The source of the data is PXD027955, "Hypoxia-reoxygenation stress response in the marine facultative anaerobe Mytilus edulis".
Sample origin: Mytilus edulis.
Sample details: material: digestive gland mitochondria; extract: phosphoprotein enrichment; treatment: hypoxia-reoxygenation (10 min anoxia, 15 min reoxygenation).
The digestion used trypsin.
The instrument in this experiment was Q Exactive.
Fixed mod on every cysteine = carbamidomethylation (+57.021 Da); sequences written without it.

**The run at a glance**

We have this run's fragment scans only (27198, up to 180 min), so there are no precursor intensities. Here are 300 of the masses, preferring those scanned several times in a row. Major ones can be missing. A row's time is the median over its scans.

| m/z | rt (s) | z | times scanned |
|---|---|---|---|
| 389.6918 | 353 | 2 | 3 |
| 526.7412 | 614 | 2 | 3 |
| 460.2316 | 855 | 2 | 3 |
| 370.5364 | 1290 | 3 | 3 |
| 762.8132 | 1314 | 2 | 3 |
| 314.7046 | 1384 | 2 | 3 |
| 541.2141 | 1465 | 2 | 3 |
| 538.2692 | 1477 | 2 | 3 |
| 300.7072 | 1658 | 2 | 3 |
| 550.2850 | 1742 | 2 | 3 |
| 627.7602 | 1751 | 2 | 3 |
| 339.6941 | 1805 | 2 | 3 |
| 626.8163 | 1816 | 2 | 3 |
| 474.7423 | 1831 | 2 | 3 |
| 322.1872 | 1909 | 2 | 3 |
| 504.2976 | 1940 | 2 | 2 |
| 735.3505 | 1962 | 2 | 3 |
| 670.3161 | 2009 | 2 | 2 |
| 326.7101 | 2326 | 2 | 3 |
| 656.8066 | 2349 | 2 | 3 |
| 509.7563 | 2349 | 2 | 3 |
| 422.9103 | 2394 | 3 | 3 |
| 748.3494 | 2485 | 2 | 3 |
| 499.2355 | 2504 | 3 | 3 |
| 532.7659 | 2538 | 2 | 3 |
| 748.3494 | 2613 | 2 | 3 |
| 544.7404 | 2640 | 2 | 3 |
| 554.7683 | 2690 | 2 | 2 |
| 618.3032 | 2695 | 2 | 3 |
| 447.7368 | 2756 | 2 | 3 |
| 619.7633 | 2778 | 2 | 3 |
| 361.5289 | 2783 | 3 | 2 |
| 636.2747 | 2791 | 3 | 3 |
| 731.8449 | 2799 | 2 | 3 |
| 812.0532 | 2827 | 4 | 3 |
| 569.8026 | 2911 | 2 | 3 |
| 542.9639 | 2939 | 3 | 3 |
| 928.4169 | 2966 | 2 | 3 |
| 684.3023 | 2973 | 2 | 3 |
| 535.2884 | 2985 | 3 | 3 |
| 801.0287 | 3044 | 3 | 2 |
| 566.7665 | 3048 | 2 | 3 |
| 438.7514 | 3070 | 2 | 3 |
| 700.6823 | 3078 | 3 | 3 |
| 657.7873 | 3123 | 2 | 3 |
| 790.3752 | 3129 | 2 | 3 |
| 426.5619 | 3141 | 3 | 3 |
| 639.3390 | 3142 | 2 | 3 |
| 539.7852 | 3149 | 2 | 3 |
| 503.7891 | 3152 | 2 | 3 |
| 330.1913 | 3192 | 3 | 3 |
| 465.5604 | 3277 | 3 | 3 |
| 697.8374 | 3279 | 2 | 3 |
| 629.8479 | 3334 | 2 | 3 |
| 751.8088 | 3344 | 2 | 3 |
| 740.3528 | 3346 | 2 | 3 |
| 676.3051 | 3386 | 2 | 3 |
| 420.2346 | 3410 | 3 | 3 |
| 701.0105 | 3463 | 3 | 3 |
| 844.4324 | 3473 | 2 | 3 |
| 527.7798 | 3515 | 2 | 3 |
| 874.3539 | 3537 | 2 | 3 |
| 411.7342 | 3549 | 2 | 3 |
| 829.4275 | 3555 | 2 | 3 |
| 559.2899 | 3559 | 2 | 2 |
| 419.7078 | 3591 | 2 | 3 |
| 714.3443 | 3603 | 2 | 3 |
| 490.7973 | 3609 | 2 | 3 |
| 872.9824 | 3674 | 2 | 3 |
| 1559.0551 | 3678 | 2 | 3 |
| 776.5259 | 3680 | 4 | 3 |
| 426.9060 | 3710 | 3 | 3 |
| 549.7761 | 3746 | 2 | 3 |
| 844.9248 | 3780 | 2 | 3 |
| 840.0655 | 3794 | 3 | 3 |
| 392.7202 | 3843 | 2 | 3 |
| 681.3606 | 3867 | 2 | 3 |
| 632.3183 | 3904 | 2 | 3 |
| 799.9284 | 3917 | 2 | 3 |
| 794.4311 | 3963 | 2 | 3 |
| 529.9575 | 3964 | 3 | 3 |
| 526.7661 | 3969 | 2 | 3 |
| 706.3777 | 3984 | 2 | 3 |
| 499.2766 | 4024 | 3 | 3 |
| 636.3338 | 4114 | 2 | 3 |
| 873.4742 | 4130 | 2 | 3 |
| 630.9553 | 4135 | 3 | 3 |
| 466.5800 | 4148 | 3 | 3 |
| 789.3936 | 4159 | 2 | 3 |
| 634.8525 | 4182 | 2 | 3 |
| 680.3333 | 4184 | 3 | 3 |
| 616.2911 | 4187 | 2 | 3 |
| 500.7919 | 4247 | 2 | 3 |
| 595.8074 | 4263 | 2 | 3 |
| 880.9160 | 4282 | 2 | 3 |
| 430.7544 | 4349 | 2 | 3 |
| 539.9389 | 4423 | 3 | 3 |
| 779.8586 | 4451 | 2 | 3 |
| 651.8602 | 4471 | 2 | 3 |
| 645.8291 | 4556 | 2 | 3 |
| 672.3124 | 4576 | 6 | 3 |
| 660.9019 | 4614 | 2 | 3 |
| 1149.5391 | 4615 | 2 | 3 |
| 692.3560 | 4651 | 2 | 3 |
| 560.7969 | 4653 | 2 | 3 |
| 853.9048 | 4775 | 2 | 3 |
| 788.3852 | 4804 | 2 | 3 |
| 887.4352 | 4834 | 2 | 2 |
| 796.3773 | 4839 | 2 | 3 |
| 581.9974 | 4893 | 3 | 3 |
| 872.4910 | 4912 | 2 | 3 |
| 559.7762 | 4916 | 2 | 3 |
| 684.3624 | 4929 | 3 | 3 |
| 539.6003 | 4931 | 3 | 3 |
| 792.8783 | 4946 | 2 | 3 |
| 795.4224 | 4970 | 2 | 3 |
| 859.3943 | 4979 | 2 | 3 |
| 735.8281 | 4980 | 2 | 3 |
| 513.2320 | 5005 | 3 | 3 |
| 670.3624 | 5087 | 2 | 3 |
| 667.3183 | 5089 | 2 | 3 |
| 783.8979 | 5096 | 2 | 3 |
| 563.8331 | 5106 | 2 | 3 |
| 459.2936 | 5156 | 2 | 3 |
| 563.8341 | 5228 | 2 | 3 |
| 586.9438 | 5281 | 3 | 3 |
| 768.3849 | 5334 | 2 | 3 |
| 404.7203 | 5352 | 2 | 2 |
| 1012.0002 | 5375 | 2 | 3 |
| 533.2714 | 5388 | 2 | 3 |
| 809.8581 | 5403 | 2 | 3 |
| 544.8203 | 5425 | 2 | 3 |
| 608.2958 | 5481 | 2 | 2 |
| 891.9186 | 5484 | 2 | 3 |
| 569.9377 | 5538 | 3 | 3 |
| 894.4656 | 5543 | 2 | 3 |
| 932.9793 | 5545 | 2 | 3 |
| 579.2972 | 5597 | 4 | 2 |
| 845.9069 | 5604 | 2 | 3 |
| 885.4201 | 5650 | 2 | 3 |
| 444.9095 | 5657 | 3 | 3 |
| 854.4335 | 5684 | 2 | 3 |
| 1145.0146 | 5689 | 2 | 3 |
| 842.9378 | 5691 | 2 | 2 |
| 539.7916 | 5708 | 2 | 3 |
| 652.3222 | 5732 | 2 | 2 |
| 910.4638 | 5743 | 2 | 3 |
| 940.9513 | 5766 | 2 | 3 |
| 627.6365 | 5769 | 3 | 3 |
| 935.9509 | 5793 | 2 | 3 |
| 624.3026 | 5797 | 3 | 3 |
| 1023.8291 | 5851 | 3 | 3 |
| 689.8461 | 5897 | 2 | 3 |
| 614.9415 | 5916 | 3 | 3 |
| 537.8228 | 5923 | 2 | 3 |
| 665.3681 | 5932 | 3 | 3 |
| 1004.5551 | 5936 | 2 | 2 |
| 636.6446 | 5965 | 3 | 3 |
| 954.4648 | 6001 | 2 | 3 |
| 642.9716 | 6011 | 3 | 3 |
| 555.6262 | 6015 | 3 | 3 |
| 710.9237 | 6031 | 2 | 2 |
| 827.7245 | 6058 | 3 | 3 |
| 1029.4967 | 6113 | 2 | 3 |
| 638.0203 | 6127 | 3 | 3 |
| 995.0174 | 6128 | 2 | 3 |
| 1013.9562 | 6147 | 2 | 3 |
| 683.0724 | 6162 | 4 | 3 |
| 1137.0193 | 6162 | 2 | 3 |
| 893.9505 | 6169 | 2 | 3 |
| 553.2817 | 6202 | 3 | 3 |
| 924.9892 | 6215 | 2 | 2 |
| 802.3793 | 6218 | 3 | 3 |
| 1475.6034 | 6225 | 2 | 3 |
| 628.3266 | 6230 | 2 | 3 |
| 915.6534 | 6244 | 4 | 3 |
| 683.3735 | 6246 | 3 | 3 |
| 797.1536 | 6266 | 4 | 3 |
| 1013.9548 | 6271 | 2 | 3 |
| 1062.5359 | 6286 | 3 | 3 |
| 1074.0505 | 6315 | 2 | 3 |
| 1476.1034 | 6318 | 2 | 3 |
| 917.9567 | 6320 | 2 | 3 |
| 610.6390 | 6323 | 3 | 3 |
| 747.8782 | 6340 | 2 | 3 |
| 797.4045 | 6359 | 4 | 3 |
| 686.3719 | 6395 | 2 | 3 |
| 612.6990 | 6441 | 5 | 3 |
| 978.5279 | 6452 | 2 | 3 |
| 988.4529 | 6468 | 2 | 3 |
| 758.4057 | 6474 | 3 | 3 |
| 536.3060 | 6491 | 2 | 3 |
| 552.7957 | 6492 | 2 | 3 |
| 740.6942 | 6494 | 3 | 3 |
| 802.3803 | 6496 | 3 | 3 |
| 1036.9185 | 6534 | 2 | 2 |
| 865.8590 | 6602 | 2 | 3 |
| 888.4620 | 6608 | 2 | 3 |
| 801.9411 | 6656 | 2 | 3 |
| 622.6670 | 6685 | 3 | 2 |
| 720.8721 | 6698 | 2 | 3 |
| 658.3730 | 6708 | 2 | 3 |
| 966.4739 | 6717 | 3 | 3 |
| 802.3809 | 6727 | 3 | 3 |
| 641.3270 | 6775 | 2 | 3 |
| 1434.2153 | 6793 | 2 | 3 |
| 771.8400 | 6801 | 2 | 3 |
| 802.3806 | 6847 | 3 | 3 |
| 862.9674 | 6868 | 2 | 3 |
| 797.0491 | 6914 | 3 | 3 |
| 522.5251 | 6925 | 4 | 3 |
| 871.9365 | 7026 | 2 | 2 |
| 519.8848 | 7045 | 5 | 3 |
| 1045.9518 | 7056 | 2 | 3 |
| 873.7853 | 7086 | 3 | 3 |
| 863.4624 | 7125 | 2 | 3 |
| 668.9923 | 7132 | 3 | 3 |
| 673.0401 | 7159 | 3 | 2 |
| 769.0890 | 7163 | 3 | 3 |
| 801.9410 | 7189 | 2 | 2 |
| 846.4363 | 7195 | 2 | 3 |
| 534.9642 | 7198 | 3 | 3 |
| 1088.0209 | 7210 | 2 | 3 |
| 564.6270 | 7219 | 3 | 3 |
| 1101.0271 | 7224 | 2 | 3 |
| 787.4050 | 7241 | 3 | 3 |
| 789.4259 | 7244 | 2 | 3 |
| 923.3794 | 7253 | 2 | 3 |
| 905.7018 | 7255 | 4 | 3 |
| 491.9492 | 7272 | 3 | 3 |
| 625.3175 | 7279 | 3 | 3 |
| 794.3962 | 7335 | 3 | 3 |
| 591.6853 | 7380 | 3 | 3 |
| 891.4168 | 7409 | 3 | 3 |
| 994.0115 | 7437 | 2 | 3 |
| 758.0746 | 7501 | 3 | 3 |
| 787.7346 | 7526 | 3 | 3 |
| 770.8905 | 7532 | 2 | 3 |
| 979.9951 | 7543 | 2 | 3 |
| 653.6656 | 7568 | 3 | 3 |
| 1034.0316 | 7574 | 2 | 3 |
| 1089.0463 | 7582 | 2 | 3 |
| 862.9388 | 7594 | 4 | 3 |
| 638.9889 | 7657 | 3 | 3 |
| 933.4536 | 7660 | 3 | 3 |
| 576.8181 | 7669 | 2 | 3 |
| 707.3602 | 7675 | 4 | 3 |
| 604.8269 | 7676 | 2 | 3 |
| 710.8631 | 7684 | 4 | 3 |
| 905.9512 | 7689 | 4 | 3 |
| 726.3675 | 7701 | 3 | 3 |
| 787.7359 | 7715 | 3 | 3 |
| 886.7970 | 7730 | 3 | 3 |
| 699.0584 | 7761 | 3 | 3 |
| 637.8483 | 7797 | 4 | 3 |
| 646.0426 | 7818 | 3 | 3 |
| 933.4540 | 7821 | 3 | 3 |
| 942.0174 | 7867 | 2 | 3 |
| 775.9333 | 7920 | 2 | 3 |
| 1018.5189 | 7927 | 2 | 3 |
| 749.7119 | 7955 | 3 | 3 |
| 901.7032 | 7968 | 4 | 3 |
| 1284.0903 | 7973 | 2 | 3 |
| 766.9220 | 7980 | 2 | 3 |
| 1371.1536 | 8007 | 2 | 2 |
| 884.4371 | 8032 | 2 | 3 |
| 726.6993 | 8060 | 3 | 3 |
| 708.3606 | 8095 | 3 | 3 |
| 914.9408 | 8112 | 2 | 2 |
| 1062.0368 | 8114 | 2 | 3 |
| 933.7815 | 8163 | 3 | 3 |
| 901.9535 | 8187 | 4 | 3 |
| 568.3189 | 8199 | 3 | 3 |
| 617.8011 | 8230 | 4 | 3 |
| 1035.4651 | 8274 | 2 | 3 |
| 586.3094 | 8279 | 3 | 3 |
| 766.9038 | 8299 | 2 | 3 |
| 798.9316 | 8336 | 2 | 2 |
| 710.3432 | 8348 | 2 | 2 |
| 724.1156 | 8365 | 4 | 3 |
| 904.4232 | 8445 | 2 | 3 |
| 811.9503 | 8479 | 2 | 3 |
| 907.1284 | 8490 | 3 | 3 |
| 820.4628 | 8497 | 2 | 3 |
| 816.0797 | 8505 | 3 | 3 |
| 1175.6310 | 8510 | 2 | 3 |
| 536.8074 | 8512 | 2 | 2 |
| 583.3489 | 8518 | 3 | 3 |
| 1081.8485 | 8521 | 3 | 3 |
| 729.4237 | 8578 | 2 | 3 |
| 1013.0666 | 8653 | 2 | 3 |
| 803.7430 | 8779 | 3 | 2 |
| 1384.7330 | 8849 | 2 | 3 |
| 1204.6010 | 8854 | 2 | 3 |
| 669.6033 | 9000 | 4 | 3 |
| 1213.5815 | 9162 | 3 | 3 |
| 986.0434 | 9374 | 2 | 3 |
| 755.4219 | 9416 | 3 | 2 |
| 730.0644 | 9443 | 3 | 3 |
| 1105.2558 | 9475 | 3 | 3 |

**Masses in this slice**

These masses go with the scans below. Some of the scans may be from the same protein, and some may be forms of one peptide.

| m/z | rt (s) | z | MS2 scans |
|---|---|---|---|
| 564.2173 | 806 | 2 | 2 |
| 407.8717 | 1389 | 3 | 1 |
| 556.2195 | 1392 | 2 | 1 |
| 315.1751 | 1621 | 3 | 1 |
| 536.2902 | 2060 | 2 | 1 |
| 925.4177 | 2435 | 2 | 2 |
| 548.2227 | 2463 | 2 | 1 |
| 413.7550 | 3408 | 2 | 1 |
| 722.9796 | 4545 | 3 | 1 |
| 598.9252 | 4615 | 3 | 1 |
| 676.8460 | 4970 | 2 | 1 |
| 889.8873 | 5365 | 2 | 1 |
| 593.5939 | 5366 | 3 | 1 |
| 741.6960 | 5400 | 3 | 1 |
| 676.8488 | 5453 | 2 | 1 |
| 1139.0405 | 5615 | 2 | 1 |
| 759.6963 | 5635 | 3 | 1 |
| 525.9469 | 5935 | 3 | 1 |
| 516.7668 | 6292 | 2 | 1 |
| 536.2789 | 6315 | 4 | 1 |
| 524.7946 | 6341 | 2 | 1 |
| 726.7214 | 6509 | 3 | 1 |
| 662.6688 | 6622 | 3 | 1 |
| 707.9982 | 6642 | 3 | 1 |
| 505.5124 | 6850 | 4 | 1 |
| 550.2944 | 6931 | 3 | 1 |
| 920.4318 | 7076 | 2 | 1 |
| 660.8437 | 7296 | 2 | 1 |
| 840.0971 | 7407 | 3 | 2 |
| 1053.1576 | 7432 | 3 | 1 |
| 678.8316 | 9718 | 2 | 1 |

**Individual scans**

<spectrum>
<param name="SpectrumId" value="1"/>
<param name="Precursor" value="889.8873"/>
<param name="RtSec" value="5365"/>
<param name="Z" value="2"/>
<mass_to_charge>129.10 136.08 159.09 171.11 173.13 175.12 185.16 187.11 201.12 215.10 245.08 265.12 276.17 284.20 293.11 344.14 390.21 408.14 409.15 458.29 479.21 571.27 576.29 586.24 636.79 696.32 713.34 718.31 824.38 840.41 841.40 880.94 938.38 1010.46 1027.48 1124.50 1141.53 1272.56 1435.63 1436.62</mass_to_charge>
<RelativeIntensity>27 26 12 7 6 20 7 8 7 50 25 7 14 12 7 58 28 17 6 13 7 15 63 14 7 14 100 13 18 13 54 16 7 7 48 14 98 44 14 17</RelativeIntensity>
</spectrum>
Ions assigned:
- 136.08: immonium Y
- 159.09: immonium W
- 175.12: y1+
- 187.11: a2+
- 215.10: b2+
- 245.08: DE internal
- 265.12: EY-CO internal
- 276.17: y2+
- 293.11: EY internal
- 344.14: b3+
- 390.21: y3+
- 408.14: DEY internal
- 409.15: YMN internal
- 571.27: y8++
- 576.29: y4+
- 636.79: y9++
- 696.32: y5-NH3+
- 713.34: y5+
- 718.31: y10++
- 824.38: y6-NH3+
- 841.40: y6+
- 1010.46: y7-NH3+
- 1027.48: y7+
- 1124.50: y8-NH3+
- 1141.53: y8+
- 1272.56: y9+
- 1435.63: y10+
- 1436.62: y10+ M+1
Matches:
1. VDEYMNWQHWNTR | 99%

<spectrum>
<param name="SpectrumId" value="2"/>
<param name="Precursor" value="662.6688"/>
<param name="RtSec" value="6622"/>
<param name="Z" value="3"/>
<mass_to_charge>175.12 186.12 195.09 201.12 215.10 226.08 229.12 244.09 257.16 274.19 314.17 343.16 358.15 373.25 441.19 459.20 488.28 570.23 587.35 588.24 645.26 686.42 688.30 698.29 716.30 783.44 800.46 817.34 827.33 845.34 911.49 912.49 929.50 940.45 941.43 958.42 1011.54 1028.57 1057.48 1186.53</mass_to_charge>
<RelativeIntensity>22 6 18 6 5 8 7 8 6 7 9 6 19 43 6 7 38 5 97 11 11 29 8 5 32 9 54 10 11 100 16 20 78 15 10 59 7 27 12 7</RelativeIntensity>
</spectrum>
Ions assigned:
- 175.12: y1+
- 195.09: b2+
- 201.12: VE-CO internal
- 215.10: VD internal
- 226.08: EN-H2O internal
- 229.12: VE internal
- 244.09: EN internal
- 257.16: y2-NH3+
- 274.19: y2+
- 314.17: AEL internal
- 343.16: VEN internal
- 358.15: b3+
- 373.25: y3+
- 441.19: b4-H2O+
- 459.20: b4+
- 488.28: y4+
- 570.23: b5-H2O+
- 587.35: y5+
- 588.24: b5+
- 645.26: b6+
- 686.42: y6+
- 688.30: a7+
- 698.29: b7-H2O+
- 716.30: b7+
- 783.44: y7-NH3+
- 800.46: y7+
- 817.34: a8+
- 827.33: b8-H2O+
- 845.34: b8+
- 911.49: y8-H2O+
- 929.50: y8+
- 958.42: b9+
- 1011.54: y9-NH3+
- 1028.57: y9+
- 1057.48: b10+
- 1186.53: b11+
Matches:
1. GHYTEGAELVENVVDVVR | 99%

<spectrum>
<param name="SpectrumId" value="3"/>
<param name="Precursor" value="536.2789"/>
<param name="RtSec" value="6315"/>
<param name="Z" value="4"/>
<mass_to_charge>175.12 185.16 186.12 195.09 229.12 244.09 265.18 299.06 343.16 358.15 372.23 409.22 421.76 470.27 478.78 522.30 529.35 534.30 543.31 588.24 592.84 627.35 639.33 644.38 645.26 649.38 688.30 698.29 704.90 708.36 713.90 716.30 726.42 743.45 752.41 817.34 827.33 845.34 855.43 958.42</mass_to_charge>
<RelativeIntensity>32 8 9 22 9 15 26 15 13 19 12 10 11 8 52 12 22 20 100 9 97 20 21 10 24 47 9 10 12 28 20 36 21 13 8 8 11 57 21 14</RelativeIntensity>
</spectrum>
Relative to scan 2, this peptide measures about 156.10 Da heavier. Shared peaks include that scan's b2+, b3+, b5+, b6+, b7+, b8+, b9+ and y1+. Shifted by that mass: that scan's y3+ to 529.35 (y4+ here), y4+ to 644.38 (y5+ here), y5+ to 743.45 (y6+ here).
Ions assigned:
- 175.12: y1+
- 195.09: b2+
- 229.12: VE internal
- 244.09: EN internal
- 265.18: y4++
- 343.16: VEN internal
- 358.15: b3+
- 372.23: y6++
- 421.76: y7++
- 470.27: y8-NH3++
- 478.78: y8++
- 529.35: y4+
- 534.30: y9-H2O++
- 543.31: y9++
- 588.24: b5+
- 592.84: y10++
- 627.35: y5-NH3+
- 644.38: y5+
- 645.26: b6+
- 649.38: y11++
- 688.30: a7+
- 698.29: b7-H2O+
- 704.90: y12-H2O++
- 713.90: y12++
- 716.30: b7+
- 726.42: y6-NH3+
- 743.45: y6+
- 817.34: a8+
- 827.33: b8-H2O+
- 845.34: b8+
- 958.42: b9+
Matches:
1. GHYTEGAELVENVVDVVRR | 99%

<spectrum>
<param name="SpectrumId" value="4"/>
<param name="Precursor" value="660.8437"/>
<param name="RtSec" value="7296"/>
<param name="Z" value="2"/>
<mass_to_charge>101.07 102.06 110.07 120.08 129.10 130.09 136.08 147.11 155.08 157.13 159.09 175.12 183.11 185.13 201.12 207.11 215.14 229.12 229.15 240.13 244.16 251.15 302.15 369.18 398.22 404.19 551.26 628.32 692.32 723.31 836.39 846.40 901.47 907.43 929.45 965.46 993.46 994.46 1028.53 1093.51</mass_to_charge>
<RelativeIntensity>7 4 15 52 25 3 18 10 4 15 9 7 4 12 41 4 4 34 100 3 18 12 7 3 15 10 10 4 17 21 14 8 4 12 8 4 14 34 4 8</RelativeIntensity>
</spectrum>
Ions assigned:
- 110.07: immonium H
- 120.08: immonium F
- 229.15: y2+
- 251.15: b2+
- 302.15: PGF internal
- 398.22: b3+
- 628.32: b5-CH4SO+
- 692.32: b5+
- 846.40: b7+
- 965.46: a8+
- 993.46: b8+
- 1028.53: b9-CH4SO+
Matches:
1. LHFFM[+15.9949]PGFVPL | 99%

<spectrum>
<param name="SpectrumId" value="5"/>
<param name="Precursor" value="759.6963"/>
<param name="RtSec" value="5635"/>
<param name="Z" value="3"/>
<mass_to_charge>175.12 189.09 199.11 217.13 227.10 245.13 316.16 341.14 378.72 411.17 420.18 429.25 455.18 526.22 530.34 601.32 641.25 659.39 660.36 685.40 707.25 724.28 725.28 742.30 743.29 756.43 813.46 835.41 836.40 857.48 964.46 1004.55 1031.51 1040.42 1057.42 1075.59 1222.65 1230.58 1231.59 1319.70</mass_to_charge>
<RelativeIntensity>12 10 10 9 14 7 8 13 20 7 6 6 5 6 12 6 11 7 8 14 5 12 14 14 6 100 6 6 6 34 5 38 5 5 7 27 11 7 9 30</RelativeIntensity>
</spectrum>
Ions assigned:
- 175.12: y1+
- 189.09: a2+
- 199.11: TP internal
- 217.13: PF-CO internal
- 227.10: PE internal
- 245.13: PF internal
- 316.16: PFA internal
- 341.14: PEN internal
- 378.72: y6++
- 429.25: y7++
- 526.22: PENNA internal
- 530.34: y4+
- 641.25: PENNAD internal
- 659.39: y5+
- 660.36: y11++
- 724.28: b7-H2O+
- 725.28: b7-NH3+
- 742.30: b7+
- 756.43: y6+
- 857.48: y7+
- 1004.55: y8+
- 1075.59: y9+
- 1222.65: y10+
- 1319.70: y11+
Matches:
1. DTPENNADTPFAFTPENIKR | 99%

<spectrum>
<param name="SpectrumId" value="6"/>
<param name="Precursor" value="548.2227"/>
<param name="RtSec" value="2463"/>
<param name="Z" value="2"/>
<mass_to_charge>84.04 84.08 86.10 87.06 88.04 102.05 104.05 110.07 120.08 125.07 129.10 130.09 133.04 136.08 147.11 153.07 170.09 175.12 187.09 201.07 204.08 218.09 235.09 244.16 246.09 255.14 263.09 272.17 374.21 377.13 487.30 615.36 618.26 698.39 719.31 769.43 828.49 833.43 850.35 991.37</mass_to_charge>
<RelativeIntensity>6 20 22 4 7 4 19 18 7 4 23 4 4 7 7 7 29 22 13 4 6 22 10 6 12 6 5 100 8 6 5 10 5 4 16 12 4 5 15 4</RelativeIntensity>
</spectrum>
Ions assigned:
- 87.06: a1+
- 88.04: immonium D
- 104.05: immonium M
- 133.04: immonium C(cam)
- 175.12: y1+
- 218.09: a2+
- 235.09: MM-CO internal
- 246.09: b2+
- 255.14: y2-NH3+
- 263.09: MM internal
- 272.17: y2+
- 377.13: b3+
- 618.26: y5+
- 719.31: y6+
- 850.35: y7+
Matches:
1. NMMTACDPR | 99%

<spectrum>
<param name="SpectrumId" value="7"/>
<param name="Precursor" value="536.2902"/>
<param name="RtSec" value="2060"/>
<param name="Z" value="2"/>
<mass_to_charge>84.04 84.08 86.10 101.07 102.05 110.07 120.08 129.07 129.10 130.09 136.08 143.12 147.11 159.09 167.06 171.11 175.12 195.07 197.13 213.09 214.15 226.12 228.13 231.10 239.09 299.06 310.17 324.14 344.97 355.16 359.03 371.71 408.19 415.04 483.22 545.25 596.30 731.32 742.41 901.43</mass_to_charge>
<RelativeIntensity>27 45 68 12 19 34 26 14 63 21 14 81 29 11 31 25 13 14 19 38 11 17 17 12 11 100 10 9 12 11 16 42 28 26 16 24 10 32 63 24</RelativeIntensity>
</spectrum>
Ions assigned:
- 84.04: immonium E-H2O
- 84.08: immonium K-NH3
- 86.10: immonium L/I
- 101.07: immonium Q
- 102.05: a1+
- 129.10: y1-H2O+
- 130.09: y1-NH3+
- 147.11: y1+
- 213.09: b2-H2O+
- 231.10: b2+
- 355.16: PQE internal
- 371.71: y6++
- 483.22: PQEQ internal
- 596.30: PQEQI internal
- 742.41: y6+
Matches:
1. ETVPQEQIK | 90%

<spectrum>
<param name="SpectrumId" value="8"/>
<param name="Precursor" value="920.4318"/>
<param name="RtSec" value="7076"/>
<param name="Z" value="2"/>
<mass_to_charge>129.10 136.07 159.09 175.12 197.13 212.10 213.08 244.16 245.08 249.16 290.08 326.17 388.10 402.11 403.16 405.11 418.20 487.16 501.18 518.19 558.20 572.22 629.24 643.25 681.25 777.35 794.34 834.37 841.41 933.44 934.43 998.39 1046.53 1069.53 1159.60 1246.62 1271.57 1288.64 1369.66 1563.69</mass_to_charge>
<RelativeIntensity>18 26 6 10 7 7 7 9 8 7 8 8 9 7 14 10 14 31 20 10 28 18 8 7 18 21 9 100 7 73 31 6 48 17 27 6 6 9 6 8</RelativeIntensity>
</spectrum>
Ions assigned:
- 136.07: immonium Y
- 175.12: y1+
- 245.08: DE internal
- 249.16: a2+
- 290.08: CE internal
- 403.16: CEL internal
- 405.11: DCE internal
- 418.20: y3+
- 518.19: DCEL internal
- 681.25: b5+
- 777.35: y6+
- 794.34: b6+
- 834.37: y7+
- 933.44: y8+
- 1046.53: y9+
- 1159.60: y10+
- 1288.64: y11+
- 1563.69: y13+
Matches:
1. IYDCELIVGPFDENR | 99%

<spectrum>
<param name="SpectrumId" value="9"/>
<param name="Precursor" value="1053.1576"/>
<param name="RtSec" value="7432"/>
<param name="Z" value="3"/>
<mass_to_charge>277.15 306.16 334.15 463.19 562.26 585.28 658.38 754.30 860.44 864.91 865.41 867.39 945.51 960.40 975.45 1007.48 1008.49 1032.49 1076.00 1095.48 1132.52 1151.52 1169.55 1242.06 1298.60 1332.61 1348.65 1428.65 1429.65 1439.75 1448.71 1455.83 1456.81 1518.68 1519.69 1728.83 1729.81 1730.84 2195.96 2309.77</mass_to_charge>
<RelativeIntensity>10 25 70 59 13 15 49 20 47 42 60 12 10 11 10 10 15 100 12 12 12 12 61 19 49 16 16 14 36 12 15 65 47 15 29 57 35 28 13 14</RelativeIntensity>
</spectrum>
Ions assigned:
- 306.16: a2+
- 334.15: b2+
- 463.19: b3+
- 562.26: b4+
- 585.28: y10++
- 658.38: y5+
- 860.44: y7+
- 864.91: y15++
- 865.41: y15++ M+1
- 1007.48: y18++
- 1032.49: y9+
- 1076.00: y19++
- 1151.52: y10-H2O+
- 1169.55: y10+
- 1332.61: y11+
- 1428.65: b12+
- 1429.65: b12+ M+1
- 1518.68: y13+
- 1519.69: y13+ M+1
- 1728.83: y15+
Matches:
1. FWEVISDEHGIDPIGEYHGDSDLQLER at M+1 | 90%

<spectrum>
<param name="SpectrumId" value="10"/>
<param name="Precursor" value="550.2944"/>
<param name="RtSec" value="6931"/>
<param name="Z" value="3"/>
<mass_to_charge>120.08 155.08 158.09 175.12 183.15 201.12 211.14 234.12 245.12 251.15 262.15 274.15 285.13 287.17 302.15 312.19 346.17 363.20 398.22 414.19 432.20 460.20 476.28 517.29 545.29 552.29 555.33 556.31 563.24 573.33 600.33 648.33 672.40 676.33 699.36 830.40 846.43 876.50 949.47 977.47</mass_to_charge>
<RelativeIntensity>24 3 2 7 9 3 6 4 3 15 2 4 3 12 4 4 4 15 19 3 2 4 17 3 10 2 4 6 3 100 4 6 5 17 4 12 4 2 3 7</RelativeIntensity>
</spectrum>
Ions assigned:
- 120.08: immonium F
- 155.08: PG internal
- 158.09: y1-NH3+
- 175.12: y1+
- 183.15: PL-CO internal
- 211.14: PL internal
- 245.12: y2-NH3+
- 251.15: b2+
- 262.15: y2+
- 285.13: HF internal
- 287.17: y5++
- 302.15: PGF internal
- 312.19: PLT internal
- 346.17: y3-NH3+
- 363.20: y3+
- 398.22: b3+
- 432.20: HFF internal
- 476.28: y4+
- 517.29: a4+
- 545.29: b4+
- 555.33: y5-H2O+
- 556.31: y5-NH3+
- 563.24: HFFM internal
- 573.33: y5+
- 648.33: a5+
- 672.40: y6+
- 676.33: b5+
- 830.40: b7+
- 876.50: y8+
- 949.47: a8+
- 977.47: b8+
Matches:
1. LHFFMPGFVPLTSR | 99%

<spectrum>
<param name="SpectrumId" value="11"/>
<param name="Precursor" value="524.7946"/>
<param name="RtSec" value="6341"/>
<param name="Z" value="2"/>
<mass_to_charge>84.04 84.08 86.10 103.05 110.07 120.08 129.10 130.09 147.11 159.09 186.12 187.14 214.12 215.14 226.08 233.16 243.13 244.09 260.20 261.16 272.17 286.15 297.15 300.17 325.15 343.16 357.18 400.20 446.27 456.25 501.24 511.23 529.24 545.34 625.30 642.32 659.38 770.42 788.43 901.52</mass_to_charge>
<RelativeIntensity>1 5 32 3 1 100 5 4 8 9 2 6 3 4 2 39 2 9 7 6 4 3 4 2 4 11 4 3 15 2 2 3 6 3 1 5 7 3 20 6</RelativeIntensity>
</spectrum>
Ions assigned:
- 84.04: immonium E-H2O
- 84.08: immonium K-NH3
- 86.10: immonium L/I
- 120.08: immonium F
- 129.10: y1-H2O+
- 130.09: y1-NH3+
- 147.11: y1+
- 159.09: immonium W
- 186.12: NV-CO internal
- 214.12: NV internal
- 215.14: LE-CO internal
- 226.08: EN-H2O internal
- 233.16: a2+
- 243.13: LE internal
- 244.09: EN internal
- 260.20: y2+
- 261.16: b2+
- 272.17: WL-CO internal
- 286.15: VW internal
- 300.17: WL internal
- 325.15: ENV-H2O internal
- 343.16: ENV internal
- 357.18: LEN internal
- 400.20: NVW internal
- 446.27: y3+
- 456.25: LENV internal
- 529.24: ENVW internal
- 545.34: y4+
- 659.38: y5+
- 770.42: y6-H2O+
- 788.43: y6+
- 901.52: y7+
Matches:
1. FLENVWLK | 99%

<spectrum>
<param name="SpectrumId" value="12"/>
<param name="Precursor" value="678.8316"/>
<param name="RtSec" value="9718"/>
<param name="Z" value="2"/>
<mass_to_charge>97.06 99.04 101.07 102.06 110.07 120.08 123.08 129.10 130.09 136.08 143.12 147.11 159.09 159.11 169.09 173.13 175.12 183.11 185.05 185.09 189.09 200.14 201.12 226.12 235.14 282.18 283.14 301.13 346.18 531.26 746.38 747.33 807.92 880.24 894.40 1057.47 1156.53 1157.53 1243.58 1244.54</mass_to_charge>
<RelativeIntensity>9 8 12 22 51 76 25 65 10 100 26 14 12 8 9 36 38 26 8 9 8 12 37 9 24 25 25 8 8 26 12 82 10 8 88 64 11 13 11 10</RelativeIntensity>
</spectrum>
Ions assigned:
- 102.06: immonium E
- 120.08: immonium F
- 136.08: immonium Y
- 173.13: a2+
- 175.12: y1+
- 183.11: b2-H2O+
- 201.12: b2+
- 282.18: b3-H2O+
- 346.18: y3+
- 531.26: y5+
- 747.33: y7+
- 894.40: y8+
- 1057.47: y9+
- 1156.53: y10+
- 1157.53: y10+ M+1
- 1243.58: y11+
Matches:
1. ISVYFSEANGNR | 99%

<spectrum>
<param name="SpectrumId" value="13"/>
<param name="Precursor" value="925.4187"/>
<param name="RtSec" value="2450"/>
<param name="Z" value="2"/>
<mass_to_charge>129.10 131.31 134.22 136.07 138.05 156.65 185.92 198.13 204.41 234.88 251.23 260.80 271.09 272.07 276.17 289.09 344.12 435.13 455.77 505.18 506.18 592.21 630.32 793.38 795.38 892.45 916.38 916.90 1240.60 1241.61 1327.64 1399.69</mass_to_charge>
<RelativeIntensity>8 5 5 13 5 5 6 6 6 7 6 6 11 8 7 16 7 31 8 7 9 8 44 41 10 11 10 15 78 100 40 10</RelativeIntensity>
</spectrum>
Ions assigned:
- 136.07: immonium Y
- 271.09: b2-H2O+
- 272.07: b2-NH3+
- 276.17: y2+
- 289.09: b2+
- 435.13: b3-NH3+
- 505.18: b4-H2O+
- 592.21: b5-H2O+
- 630.32: y5+
- 793.38: y6+
- 892.45: y7+
- 916.90: prec-NH3++
- 1240.60: y11+
- 1241.61: y11+ M+1
- 1327.64: y12+
Matches:
1. QCYASPGGHVYPQETR | 90%

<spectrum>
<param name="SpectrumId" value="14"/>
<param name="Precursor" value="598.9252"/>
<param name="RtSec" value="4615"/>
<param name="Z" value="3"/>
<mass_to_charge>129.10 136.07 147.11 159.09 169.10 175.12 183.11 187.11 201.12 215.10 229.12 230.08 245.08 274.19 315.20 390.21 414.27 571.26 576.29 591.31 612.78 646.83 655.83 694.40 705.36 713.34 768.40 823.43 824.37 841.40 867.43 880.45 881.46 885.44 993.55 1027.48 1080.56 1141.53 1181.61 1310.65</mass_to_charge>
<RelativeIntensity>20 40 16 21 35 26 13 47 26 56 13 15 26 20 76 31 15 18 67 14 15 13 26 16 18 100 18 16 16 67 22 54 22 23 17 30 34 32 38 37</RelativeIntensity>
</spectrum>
Against scan 1, the neutral mass is about 15.99 Da heavier. Recurring here: scan 1's y1+, y3+, y4+, y5+, y6+, y7+, y8+ and y8++.
Ions assigned:
- 136.07: immonium Y
- 159.09: immonium W
- 175.12: y1+
- 187.11: a2+
- 215.10: b2+
- 245.08: DE internal
- 390.21: y3+
- 571.26: y8++
- 576.29: y4+
- 713.34: y5+
- 824.37: y6-NH3+
- 841.40: y6+
- 1027.48: y7+
- 1141.53: y8+
Matches:
1. VDEYM[+15.9949]NWQHWNTR | 99%
Probably mixed in: VDATVETSLGEKYEVR, charge 3, m/z 599.30; its peaks: y2+ 274.19, y6+ 823.43, y7+ 880.45, y9+ 1080.56, y10+ 1181.61, y11+ 1310.65

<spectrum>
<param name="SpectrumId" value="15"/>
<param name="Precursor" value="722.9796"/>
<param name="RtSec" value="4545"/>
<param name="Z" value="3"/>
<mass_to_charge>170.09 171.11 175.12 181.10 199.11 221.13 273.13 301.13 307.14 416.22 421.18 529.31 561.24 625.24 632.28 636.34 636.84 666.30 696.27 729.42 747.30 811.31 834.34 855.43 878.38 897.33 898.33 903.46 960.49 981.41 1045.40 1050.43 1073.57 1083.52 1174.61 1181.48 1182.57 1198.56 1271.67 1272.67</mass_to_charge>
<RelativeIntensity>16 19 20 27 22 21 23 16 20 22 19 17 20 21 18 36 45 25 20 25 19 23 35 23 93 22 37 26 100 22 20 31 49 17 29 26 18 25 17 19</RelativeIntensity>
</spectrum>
Ions assigned:
- 273.13: a2+
- 301.13: b2+
- 307.14: y2+
- 421.18: y3+
- 561.24: y5-CH4SO+
- 625.24: y5+
- 632.28: y6-CH4SO+
- 696.27: y6+
- 747.30: y7-CH4SO+
- 811.31: y7+
- 834.34: y8-CH4SO+
- 898.33: y8+
- 981.41: y9-CH4SO+
- 1045.40: y9+
Matches:
1. HYKDDLTFTFSDAGM[+15.9949]NCK at M+1 | 90%

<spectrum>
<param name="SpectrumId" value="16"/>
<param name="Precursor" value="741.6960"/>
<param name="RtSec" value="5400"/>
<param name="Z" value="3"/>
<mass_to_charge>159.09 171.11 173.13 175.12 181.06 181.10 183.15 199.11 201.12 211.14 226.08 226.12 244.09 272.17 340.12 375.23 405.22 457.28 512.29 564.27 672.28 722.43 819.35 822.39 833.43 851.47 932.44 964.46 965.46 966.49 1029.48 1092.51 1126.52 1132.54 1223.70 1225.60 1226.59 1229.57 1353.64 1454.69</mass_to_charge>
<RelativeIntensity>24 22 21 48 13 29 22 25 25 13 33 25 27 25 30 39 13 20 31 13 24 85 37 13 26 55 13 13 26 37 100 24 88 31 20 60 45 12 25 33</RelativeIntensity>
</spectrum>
Ions assigned:
- 171.11: PT-CO internal
- 173.13: LS-CO internal
- 175.12: y1+
- 181.10: PT-H2O internal
- 183.15: PL-CO internal
- 199.11: PT internal
- 201.12: LS internal
- 211.14: PL internal
- 226.08: b2-H2O+
- 244.09: b2+
- 375.23: y3+
- 512.29: y4+
- 722.43: y6+
- 851.47: y7+
- 966.49: y8+
- 1126.52: y9+
- 1225.60: y10+
- 1353.64: y11+
Matches:
1. QN[+0.9840]DPTLSLQVCDEPLHSIR | 50%
2. Q[+0.9840]NDPTLSLQVCDEPLHSIR | 20%
3. QNDPTLSLQVCDEPLHSIR at M+1 | 15%
A deamidated peptide is hard to tell from a heavier isotope of the unmodified one.

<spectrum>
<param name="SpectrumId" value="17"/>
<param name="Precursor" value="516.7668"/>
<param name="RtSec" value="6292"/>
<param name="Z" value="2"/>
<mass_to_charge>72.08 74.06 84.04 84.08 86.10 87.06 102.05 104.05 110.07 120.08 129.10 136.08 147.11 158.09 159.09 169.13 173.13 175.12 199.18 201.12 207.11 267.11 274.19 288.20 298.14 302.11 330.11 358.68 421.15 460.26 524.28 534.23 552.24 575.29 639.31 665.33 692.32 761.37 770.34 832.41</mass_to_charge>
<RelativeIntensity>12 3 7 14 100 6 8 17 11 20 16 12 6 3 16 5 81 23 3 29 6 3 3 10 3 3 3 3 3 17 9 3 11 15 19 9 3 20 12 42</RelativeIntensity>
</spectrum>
Ions assigned:
- 72.08: immonium V
- 86.10: immonium L/I
- 158.09: y1-NH3+
- 159.09: immonium W
- 173.13: a2+
- 175.12: y1+
- 201.12: b2+
- 274.19: y2+
- 302.11: WD internal
- 460.26: y3+
- 575.29: y4+
- 761.37: y5+
- 832.41: y6+
Matches:
1. SLAWDWVR | 99%

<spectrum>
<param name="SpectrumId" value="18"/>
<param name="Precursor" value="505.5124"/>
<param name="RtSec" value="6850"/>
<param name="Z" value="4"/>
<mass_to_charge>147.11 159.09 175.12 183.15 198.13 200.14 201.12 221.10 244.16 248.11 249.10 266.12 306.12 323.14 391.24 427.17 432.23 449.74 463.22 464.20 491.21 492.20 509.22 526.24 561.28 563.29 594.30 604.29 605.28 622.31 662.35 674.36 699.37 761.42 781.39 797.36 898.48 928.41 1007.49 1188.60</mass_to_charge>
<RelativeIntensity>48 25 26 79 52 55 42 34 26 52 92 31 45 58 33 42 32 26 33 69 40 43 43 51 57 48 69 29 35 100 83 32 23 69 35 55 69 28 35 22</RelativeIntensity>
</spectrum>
Ions assigned:
- 147.11: y1+
- 159.09: immonium W
- 201.12: IS internal
- 248.11: b2-H2O+
- 249.10: b2-NH3+
- 266.12: b2+
- 306.12: b3-NH3+
- 323.14: b3+
- 391.24: y3+
- 427.17: SAMH internal
- 449.74: y8++
- 491.21: b4-H2O+
- 492.20: b4-NH3+
- 509.22: b4+
- 561.28: b10++
- 563.29: y5+
- 594.30: y11++
- 604.29: b5-H2O+
- 605.28: b5-NH3+
- 622.31: b5+
- 662.35: y6+
- 699.37: y13++
- 761.42: y7+
- 898.48: y8+
Matches:
1. QHGWLPISAMHVVGDMLK | 99%

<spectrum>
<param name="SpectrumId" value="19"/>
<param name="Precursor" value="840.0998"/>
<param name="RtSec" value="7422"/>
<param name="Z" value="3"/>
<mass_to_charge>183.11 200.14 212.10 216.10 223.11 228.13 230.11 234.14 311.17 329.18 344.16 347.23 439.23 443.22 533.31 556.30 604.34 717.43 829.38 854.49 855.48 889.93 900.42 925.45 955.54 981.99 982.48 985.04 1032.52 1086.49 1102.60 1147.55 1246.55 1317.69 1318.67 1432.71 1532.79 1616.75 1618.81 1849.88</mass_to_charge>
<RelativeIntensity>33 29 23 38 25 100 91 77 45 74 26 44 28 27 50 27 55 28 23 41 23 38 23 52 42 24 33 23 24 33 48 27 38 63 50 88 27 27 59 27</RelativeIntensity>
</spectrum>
Ions assigned:
- 200.14: a2+
- 212.10: TQ-H2O internal
- 216.10: NT internal
- 228.13: b2+
- 230.11: TQ internal
- 234.14: y2+
- 311.17: b3-H2O+
- 329.18: b3+
- 344.16: NTQ internal
- 347.23: y3+
- 439.23: b4-H2O+
- 443.22: NTQV internal
- 533.31: y4+
- 556.30: b5+
- 604.34: y5+
- 717.43: y6+
- 854.49: y7+
- 889.93: y15++
- 925.45: y16++
- 955.54: y8+
- 981.99: y17++
- 1102.60: y9+
- 1317.69: y11+
- 1432.71: y12+
- 1618.81: y14+
- 1849.88: y16+
Matches:
1. INTQVIACSVDSQFTHLAWISK | 99%

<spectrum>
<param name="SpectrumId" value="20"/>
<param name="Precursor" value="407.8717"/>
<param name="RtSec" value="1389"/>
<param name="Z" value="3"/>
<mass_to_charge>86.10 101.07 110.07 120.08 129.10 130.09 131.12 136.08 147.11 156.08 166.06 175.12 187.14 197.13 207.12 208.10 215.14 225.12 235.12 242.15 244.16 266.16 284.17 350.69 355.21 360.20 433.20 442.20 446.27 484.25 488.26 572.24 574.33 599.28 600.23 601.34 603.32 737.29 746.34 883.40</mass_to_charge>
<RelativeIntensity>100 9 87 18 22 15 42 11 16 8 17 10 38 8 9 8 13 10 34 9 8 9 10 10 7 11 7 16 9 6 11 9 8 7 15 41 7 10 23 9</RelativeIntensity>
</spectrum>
Ions assigned:
- 86.10: immonium L/I
- 101.07: immonium Q
- 110.07: immonium H
- 120.08: immonium F
- 129.10: y1-H2O+
- 130.09: y1-NH3+
- 147.11: y1+
- 207.12: PH-CO internal
- 225.12: b2-NH3+
- 235.12: PH internal
- 242.15: b2+
- 266.16: y2-H2O+
- 284.17: y2+
- 355.21: y3+
- 433.20: y7-H2O++
- 442.20: y7++
- 484.25: y4+
- 599.28: y5+
- 746.34: y6+
- 883.40: y7+
Matches:
1. LQPHFDEAHK | 99%

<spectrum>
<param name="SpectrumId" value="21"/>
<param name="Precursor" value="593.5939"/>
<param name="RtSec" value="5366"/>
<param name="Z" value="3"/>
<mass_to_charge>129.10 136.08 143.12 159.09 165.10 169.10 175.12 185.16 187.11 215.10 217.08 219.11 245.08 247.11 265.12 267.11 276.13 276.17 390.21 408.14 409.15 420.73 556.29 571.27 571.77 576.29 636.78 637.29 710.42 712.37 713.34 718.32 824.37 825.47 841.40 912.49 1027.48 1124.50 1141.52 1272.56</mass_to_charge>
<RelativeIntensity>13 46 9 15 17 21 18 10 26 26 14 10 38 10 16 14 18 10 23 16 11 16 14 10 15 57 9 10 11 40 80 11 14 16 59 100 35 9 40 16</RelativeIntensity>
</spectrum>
The same neutral mass as scan 1, at another charge and at about the same time. Recurring here: scan 1's y5+, y6+, y7+, y8+, y8++, y9+, y9++ and y10++.
Ions assigned:
- 136.08: immonium Y
- 159.09: immonium W
- 175.12: y1+
- 187.11: a2+
- 215.10: b2+
- 217.08: DE-CO internal
- 245.08: DE internal
- 276.17: y2+
- 390.21: y3+
- 408.14: DEY internal
- 571.27: y8++
- 576.29: y4+
- 636.78: y9++
- 637.29: y9++ M+1
- 713.34: y5+
- 718.32: y10++
- 824.37: y6-NH3+
- 841.40: y6+
- 1027.48: y7+
- 1124.50: y8-NH3+
- 1141.52: y8+
- 1272.56: y9+
Matches:
1. VDEYMNWQHWNTR | 99%

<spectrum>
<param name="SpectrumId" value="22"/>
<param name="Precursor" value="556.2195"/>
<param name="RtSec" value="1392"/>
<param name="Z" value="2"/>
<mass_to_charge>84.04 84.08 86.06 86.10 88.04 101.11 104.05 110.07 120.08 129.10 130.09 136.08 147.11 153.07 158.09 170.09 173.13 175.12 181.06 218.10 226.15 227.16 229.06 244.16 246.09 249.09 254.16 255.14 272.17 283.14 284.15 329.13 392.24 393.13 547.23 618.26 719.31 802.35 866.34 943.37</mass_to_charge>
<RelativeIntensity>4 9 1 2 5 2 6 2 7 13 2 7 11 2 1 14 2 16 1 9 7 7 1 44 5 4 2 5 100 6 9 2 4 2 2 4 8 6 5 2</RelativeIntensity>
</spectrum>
Relative to scan 6, this peptide measures about 15.99 Da heavier. Shared peaks include that scan's b2+, y1+, y2+, y5+ and y6+. Shifted by that mass: scan 6's b3+ to 393.13, y7+ to 866.34.
Ions assigned:
- 88.04: immonium D
- 104.05: immonium M
- 158.09: y1-NH3+
- 175.12: y1+
- 218.10: a2+
- 229.06: b2-NH3+
- 246.09: b2+
- 249.09: M[+15.9949]T internal
- 254.16: y2-H2O+
- 255.14: y2-NH3+
- 272.17: y2+
- 329.13: b3-CH4SO+
- 393.13: b3+
- 547.23: y4+
- 618.26: y5+
- 719.31: y6+
- 802.35: y7-CH4SO+
- 866.34: y7+
Matches:
1. NMM[+15.9949]TACDPR | 99%

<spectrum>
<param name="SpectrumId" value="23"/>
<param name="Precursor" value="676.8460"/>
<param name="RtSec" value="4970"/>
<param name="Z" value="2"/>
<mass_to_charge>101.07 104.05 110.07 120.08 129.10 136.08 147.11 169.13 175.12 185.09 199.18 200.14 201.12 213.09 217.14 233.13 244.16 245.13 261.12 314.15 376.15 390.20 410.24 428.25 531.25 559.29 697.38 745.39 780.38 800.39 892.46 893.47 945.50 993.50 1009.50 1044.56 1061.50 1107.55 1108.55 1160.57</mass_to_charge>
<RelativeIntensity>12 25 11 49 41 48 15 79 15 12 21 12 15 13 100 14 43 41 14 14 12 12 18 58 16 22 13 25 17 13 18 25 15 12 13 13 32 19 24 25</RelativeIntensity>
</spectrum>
Ions assigned:
- 104.05: immonium M
- 120.08: immonium F
- 129.10: y1-H2O+
- 147.11: y1+
- 185.09: PS internal
- 217.14: a2+
- 244.16: y2+
- 245.13: b2+
- 410.24: y4-H2O+
- 428.25: y4+
- 559.29: y5+
- 745.39: y7+
- 892.46: y8+
- 893.47: y8+ M+1
- 993.50: y9+
- 1107.55: y10+
- 1108.55: y10+ M+1
Matches:
1. IMNTFSVMPSPK at M+1 | 90%

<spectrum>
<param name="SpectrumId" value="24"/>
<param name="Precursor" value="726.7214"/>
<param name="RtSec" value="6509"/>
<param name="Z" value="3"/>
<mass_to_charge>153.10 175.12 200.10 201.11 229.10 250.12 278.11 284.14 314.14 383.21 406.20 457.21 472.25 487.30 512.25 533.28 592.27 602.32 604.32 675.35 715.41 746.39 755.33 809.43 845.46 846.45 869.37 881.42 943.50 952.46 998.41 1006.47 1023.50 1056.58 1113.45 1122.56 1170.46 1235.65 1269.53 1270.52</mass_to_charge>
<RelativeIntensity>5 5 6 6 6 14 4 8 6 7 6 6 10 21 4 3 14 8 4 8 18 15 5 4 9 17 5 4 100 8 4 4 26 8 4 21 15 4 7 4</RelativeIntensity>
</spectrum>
Ions assigned:
- 175.12: y1+
- 200.10: QA internal
- 201.11: PM-CO internal
- 229.10: PM internal
- 250.12: a2+
- 278.11: b2+
- 457.21: PMLD internal
- 472.25: y8++
- 487.30: y4+
- 512.25: b10++
- 533.28: PIGHQ internal
- 602.32: y5+
- 604.32: PIGHQA internal
- 715.41: y6+
- 846.45: y7+
- 881.42: b8+
- 943.50: y8+
- 952.46: b9+
- 1006.47: b10-NH3+
- 1023.50: b10+
- 1056.58: y9+
- 1122.56: b11+
- 1235.65: b12+
Matches:
1. NYPIGHQAAAVIPMLDLAQR | 99%

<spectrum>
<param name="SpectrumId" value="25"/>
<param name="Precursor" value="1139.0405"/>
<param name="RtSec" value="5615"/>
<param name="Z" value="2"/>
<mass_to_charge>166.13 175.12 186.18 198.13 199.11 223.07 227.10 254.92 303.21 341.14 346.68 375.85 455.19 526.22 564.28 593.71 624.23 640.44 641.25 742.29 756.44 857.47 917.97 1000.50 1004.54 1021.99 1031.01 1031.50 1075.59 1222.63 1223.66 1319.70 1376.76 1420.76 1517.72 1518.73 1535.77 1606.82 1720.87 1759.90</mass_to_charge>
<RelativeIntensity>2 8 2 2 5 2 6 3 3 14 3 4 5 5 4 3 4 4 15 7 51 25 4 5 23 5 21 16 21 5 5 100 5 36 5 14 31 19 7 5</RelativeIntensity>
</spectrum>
The same neutral mass as scan 5, in a different charge state and at about the same time. Recurring here: scan 5's b7+, y1+, y6+, y7+, y8+, y9+, y10+ and y11+.
Ions assigned:
- 175.12: y1+
- 199.11: TP internal
- 227.10: PE internal
- 303.21: y2+
- 341.14: PEN internal
- 526.22: PENNA internal
- 564.28: PFAFT internal
- 641.25: PENNAD internal
- 742.29: b7+
- 756.44: y6+
- 857.47: y7+
- 917.97: y16++
- 1004.54: y8+
- 1021.99: y18-H2O++
- 1031.01: y18++
- 1075.59: y9+
- 1222.63: y10+
- 1319.70: y11+
- 1420.76: y12+
- 1518.73: y13-NH3+
- 1535.77: y13+
- 1606.82: y14+
- 1720.87: y15+
Matches:
1. DTPENNADTPFAFTPENIKR | 99%

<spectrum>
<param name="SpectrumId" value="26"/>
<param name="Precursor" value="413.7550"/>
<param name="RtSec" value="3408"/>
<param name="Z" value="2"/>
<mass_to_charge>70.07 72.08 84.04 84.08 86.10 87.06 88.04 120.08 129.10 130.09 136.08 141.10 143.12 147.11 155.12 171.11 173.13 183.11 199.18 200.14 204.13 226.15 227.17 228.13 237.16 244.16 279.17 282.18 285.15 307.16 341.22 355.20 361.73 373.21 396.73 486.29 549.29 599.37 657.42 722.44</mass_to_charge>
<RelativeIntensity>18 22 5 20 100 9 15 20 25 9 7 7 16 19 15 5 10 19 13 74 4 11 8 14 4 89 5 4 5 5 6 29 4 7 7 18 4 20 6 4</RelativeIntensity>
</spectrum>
Ions assigned:
- 70.07: immonium P
- 84.04: immonium E-H2O
- 84.08: immonium K-NH3
- 86.10: immonium L/I
- 87.06: a1+
- 129.10: y1-H2O+
- 130.09: y1-NH3+
- 147.11: y1+
- 199.18: LL-CO internal
- 200.14: a2+
- 226.15: y2-H2O+
- 227.17: LL internal
- 228.13: b2+
- 244.16: y2+
- 341.22: b3+
- 355.20: y3-H2O+
- 373.21: y3+
- 486.29: y4+
- 599.37: y5+
Matches:
1. NLLIEPK | 99%

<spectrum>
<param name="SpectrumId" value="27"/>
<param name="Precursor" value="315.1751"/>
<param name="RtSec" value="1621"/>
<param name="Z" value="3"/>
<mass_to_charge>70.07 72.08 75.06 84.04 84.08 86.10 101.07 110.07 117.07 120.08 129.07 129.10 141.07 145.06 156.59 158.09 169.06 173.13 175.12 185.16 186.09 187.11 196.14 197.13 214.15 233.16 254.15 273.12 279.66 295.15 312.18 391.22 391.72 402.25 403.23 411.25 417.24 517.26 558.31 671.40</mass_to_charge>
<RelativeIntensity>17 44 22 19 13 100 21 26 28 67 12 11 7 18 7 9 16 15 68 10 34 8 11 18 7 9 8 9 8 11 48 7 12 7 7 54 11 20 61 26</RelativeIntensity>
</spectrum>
Ions assigned:
- 72.08: immonium V
- 84.04: immonium Q-NH3
- 86.10: immonium L/I
- 101.07: immonium Q
- 110.07: immonium H
- 117.07: a2+
- 120.08: immonium F
- 145.06: b2+
- 156.59: y2++
- 158.09: y1-NH3+
- 175.12: y1+
- 186.09: GQ internal
- 273.12: b3+
- 279.66: y4++
- 295.15: y2-NH3+
- 312.18: y2+
- 391.72: y6-NH3++
- 411.25: y3+
- 558.31: y4+
- 671.40: y5+
Matches:
1. SGQLFVHR | 99%

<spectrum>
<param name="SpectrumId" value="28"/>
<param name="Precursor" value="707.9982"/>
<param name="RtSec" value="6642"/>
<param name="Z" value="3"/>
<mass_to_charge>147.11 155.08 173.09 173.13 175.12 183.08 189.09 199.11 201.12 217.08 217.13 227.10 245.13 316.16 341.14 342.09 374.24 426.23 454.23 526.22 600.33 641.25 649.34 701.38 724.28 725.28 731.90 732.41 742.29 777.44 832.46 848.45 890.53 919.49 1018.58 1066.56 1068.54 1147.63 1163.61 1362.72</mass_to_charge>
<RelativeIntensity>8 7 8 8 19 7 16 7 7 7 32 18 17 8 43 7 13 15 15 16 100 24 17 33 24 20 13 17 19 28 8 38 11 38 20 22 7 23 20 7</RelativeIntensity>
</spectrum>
Ions assigned:
- 147.11: y1+
- 189.09: a2+
- 199.11: TP internal
- 217.08: b2+
- 217.13: PF-CO internal
- 227.10: PE internal
- 245.13: PF internal
- 316.16: PFA internal
- 341.14: PEN internal
- 374.24: y3+
- 454.23: PENI internal
- 526.22: PENNA internal
- 600.33: y5+
- 641.25: PENNAD internal
- 701.38: y6+
- 724.28: b7-H2O+
- 725.28: b7-NH3+
- 742.29: b7+
- 848.45: y7+
- 919.49: y8+
- 1066.56: y9+
- 1163.61: y10+
Matches:
1. DTPENNADTPFAFTPENIK at M+1 | 99%

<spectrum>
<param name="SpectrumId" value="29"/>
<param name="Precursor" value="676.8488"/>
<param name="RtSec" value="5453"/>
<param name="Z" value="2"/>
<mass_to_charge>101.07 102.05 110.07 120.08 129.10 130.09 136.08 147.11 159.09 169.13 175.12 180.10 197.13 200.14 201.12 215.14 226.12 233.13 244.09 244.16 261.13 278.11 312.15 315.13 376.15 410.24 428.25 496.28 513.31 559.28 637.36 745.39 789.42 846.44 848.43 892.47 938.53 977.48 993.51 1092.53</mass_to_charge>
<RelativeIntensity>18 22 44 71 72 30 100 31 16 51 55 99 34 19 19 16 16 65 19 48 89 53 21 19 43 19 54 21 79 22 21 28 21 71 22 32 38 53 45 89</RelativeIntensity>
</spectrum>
Ions assigned:
- 120.08: immonium F
- 129.10: y1-H2O+
- 130.09: y1-NH3+
- 147.11: y1+
- 197.13: b2-CH4SO+
- 233.13: a2+
- 244.16: y2+
- 261.13: b2+
- 410.24: y4-H2O+
- 428.25: y4+
- 559.28: y5+
- 745.39: y7+
- 892.47: y8+
- 993.51: y9+
Matches:
1. IM[+15.9949]VTFSVMPSPK | 99%

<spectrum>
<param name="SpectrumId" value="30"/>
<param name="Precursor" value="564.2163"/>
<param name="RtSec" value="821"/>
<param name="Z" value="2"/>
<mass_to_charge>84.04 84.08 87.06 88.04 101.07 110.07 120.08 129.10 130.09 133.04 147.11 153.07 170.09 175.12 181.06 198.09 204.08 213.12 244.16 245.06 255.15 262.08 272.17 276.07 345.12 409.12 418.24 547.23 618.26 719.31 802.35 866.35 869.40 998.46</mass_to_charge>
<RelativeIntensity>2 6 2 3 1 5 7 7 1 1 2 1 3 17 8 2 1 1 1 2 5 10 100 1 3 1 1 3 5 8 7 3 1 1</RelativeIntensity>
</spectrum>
Compared with scan 22, this peptide measures about 15.99 Da heavier. Recurring here: scan 22's y1+, y2+, y4+, y5+, y6+ and y7+. Moved by the same mass: scan 22's b2+ to 262.08, b3+ to 409.12.
Ions assigned:
- 87.06: a1+
- 88.04: immonium D
- 133.04: immonium C(cam)
- 175.12: y1+
- 198.09: b2-CH4SO+
- 245.06: b2-NH3+
- 255.15: y2-NH3+
- 262.08: b2+
- 272.17: y2+
- 276.07: CD internal
- 345.12: b3-CH4SO+
- 409.12: b3+
- 547.23: y4+
- 618.26: y5+
- 719.31: y6+
- 802.35: y7-CH4SO+
- 866.35: y7+
Matches:
1. NM[+15.9949]M[+15.9949]TACDPR | 99%

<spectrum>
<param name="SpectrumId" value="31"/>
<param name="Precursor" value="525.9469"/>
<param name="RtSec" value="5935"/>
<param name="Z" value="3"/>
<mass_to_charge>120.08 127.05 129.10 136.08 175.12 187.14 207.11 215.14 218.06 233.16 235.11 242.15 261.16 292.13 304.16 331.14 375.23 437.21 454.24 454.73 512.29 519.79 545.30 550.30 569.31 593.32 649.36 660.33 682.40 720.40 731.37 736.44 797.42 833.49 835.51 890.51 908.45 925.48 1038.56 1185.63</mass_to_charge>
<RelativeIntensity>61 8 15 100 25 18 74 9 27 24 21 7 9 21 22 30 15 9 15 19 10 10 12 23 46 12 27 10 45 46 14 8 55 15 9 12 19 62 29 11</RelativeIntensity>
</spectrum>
Ions assigned:
- 120.08: immonium F
- 136.08: immonium Y
- 175.12: y1+
- 207.11: a2+
- 233.16: FL-CO internal
- 235.11: b2+
- 242.15: LQ internal
- 261.16: FL internal
- 292.13: b3+
- 304.16: GVF internal
- 375.23: y3+
- 454.24: y8-H2O++
- 454.73: y8-NH3++
- 512.29: y4+
- 519.79: y9++
- 569.31: y5+
- 593.32: y10++
- 682.40: y6+
- 797.42: y7+
- 908.45: y8-NH3+
- 925.48: y8+
- 1038.56: y9+
- 1185.63: y10+
Matches:
1. AYGVFLQDLGHSLR | 99%

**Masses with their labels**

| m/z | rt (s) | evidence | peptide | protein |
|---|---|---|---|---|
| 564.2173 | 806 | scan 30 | NM[+15.9949]M[+15.9949]TACDPR | Tubulin beta chain (A0A8S3SIJ5) |
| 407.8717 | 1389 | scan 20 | LQPHFDEAHK | GST (A0A8S3RSB2) |
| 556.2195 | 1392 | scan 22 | NMM[+15.9949]TACDPR | Tubulin beta chain (A0A8S3SIJ5) |
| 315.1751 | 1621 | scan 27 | SGQLFVHR | NDUFV2 (A0A8S3T3R2) |
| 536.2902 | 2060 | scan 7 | ETVPQEQIK | Aminopeptidase (A0A8S3V0L6) |
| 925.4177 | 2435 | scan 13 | QCYASPGGHVYPQETR | Thioredoxin peroxidase (A0A8S3T933) |
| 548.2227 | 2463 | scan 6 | NMMTACDPR | Tubulin beta chain (A0A8S3SIJ5) |
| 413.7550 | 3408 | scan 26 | NLLIEPK | GST (A0A8S3RSB2) |
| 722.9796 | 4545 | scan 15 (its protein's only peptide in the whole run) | HYKDDLTFTFSDAGM[+15.9949]NCK at M+1 | Uncharacterized protein (A0A8S3UD98) (rests on one peptide) |
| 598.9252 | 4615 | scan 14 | VDEYM[+15.9949]NWQHWNTR | GST (A0A8S3RSB2) |
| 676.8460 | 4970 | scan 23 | IMNTFSVMPSPK at M+1 | Tubulin beta chain (A0A8S3SMY1) |
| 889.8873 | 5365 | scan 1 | VDEYMNWQHWNTR | GST (A0A8S3RSB2) |
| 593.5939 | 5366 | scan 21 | VDEYMNWQHWNTR | GST (A0A8S3RSB2) |
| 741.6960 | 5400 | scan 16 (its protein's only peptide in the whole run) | QN[+0.9840]DPTLSLQVCDEPLHSIR (uncertain) | DNAI2 (A0A8S3V3F2) (rests on one peptide) |
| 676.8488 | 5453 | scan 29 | IM[+15.9949]VTFSVMPSPK | Tubulin beta chain (A0A8S3SIJ5) |
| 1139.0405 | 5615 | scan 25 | DTPENNADTPFAFTPENIKR | NDUFV2 (A0A8S3T3R2) |
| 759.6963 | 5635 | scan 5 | DTPENNADTPFAFTPENIKR | NDUFV2 (A0A8S3T3R2) |
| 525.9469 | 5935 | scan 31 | AYGVFLQDLGHSLR | Thioredoxin peroxidase (A0A8S3T933) |
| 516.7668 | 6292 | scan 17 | SLAWDWVR | Aminopeptidase (A0A8S3V0L6) |
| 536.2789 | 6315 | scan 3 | GHYTEGAELVENVVDVVRR | Tubulin beta chain (A0A8S3SIJ5) |
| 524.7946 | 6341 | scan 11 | FLENVWLK | GST (A0A8S3RSB2) |
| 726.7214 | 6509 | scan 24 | NYPIGHQAAAVIPMLDLAQR | NDUFV2 (A0A8S3T3R2) |
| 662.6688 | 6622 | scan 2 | GHYTEGAELVENVVDVVR | Tubulin beta chain (A0A8S3SIJ5) |
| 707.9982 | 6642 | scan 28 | DTPENNADTPFAFTPENIK at M+1 | NDUFV2 (A0A8S3T3R2) |
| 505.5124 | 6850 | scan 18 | QHGWLPISAMHVVGDMLK | NDUFV2 (A0A8S3T3R2) |
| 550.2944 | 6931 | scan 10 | LHFFMPGFVPLTSR | Tubulin beta chain (A0A8S3SIJ5) |
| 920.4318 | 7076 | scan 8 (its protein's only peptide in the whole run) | IYDCELIVGPFDENR | CUB domain-containing protein (A0A8S3SPM3) (rests on one peptide) |
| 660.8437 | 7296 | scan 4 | LHFFM[+15.9949]PGFVPL | Tubulin beta chain (A0A8S3SIJ5) |
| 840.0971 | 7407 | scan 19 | INTQVIACSVDSQFTHLAWISK | Thioredoxin peroxidase (A0A8S3T933) |
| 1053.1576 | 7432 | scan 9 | FWEVISDEHGIDPIGEYHGDSDLQLER at M+1 | Tubulin beta chain (A0A8S3SIJ5) |
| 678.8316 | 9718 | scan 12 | ISVYFSEANGNR | Tubulin beta chain (A0A8S3SIJ5) |

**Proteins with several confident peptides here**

- Scans 1, 11, 14, 20, 21 and 26: 4 peptides of GST (MEDL_23377, A0A8S3RSB2). These scans cover residues 67-79, 88-94, 118-125 and 175-184 of its 203 residues.
- Scans 2, 3, 4, 6, 9, 10, 12, 22, 29 and 30: 8 peptides of Tubulin beta chain (MEDL_33611, A0A8S3SIJ5). These scans cover residues 20-58, 104-122, 163-174, 263-276 and 298-306 of its 446 residues.
- Scans 5, 18, 24, 25, 27 and 28: 5 peptides of NDUFV2 (MEDL_39194, A0A8S3T3R2). These scans cover residues 29-56 and 63-100 of its 248 residues.
- Scans 7 and 17: 2 peptides of Aminopeptidase (MEDL_60268, A0A8S3V0L6). These scans cover residues 814-822 and 869-876 of its 963 residues.
- Scans 13, 19 and 31: 3 peptides of Thioredoxin peroxidase (MEDL_43228, A0A8S3T933). These scans cover residues 35-50, 124-145 and 170-183 of its 257 residues.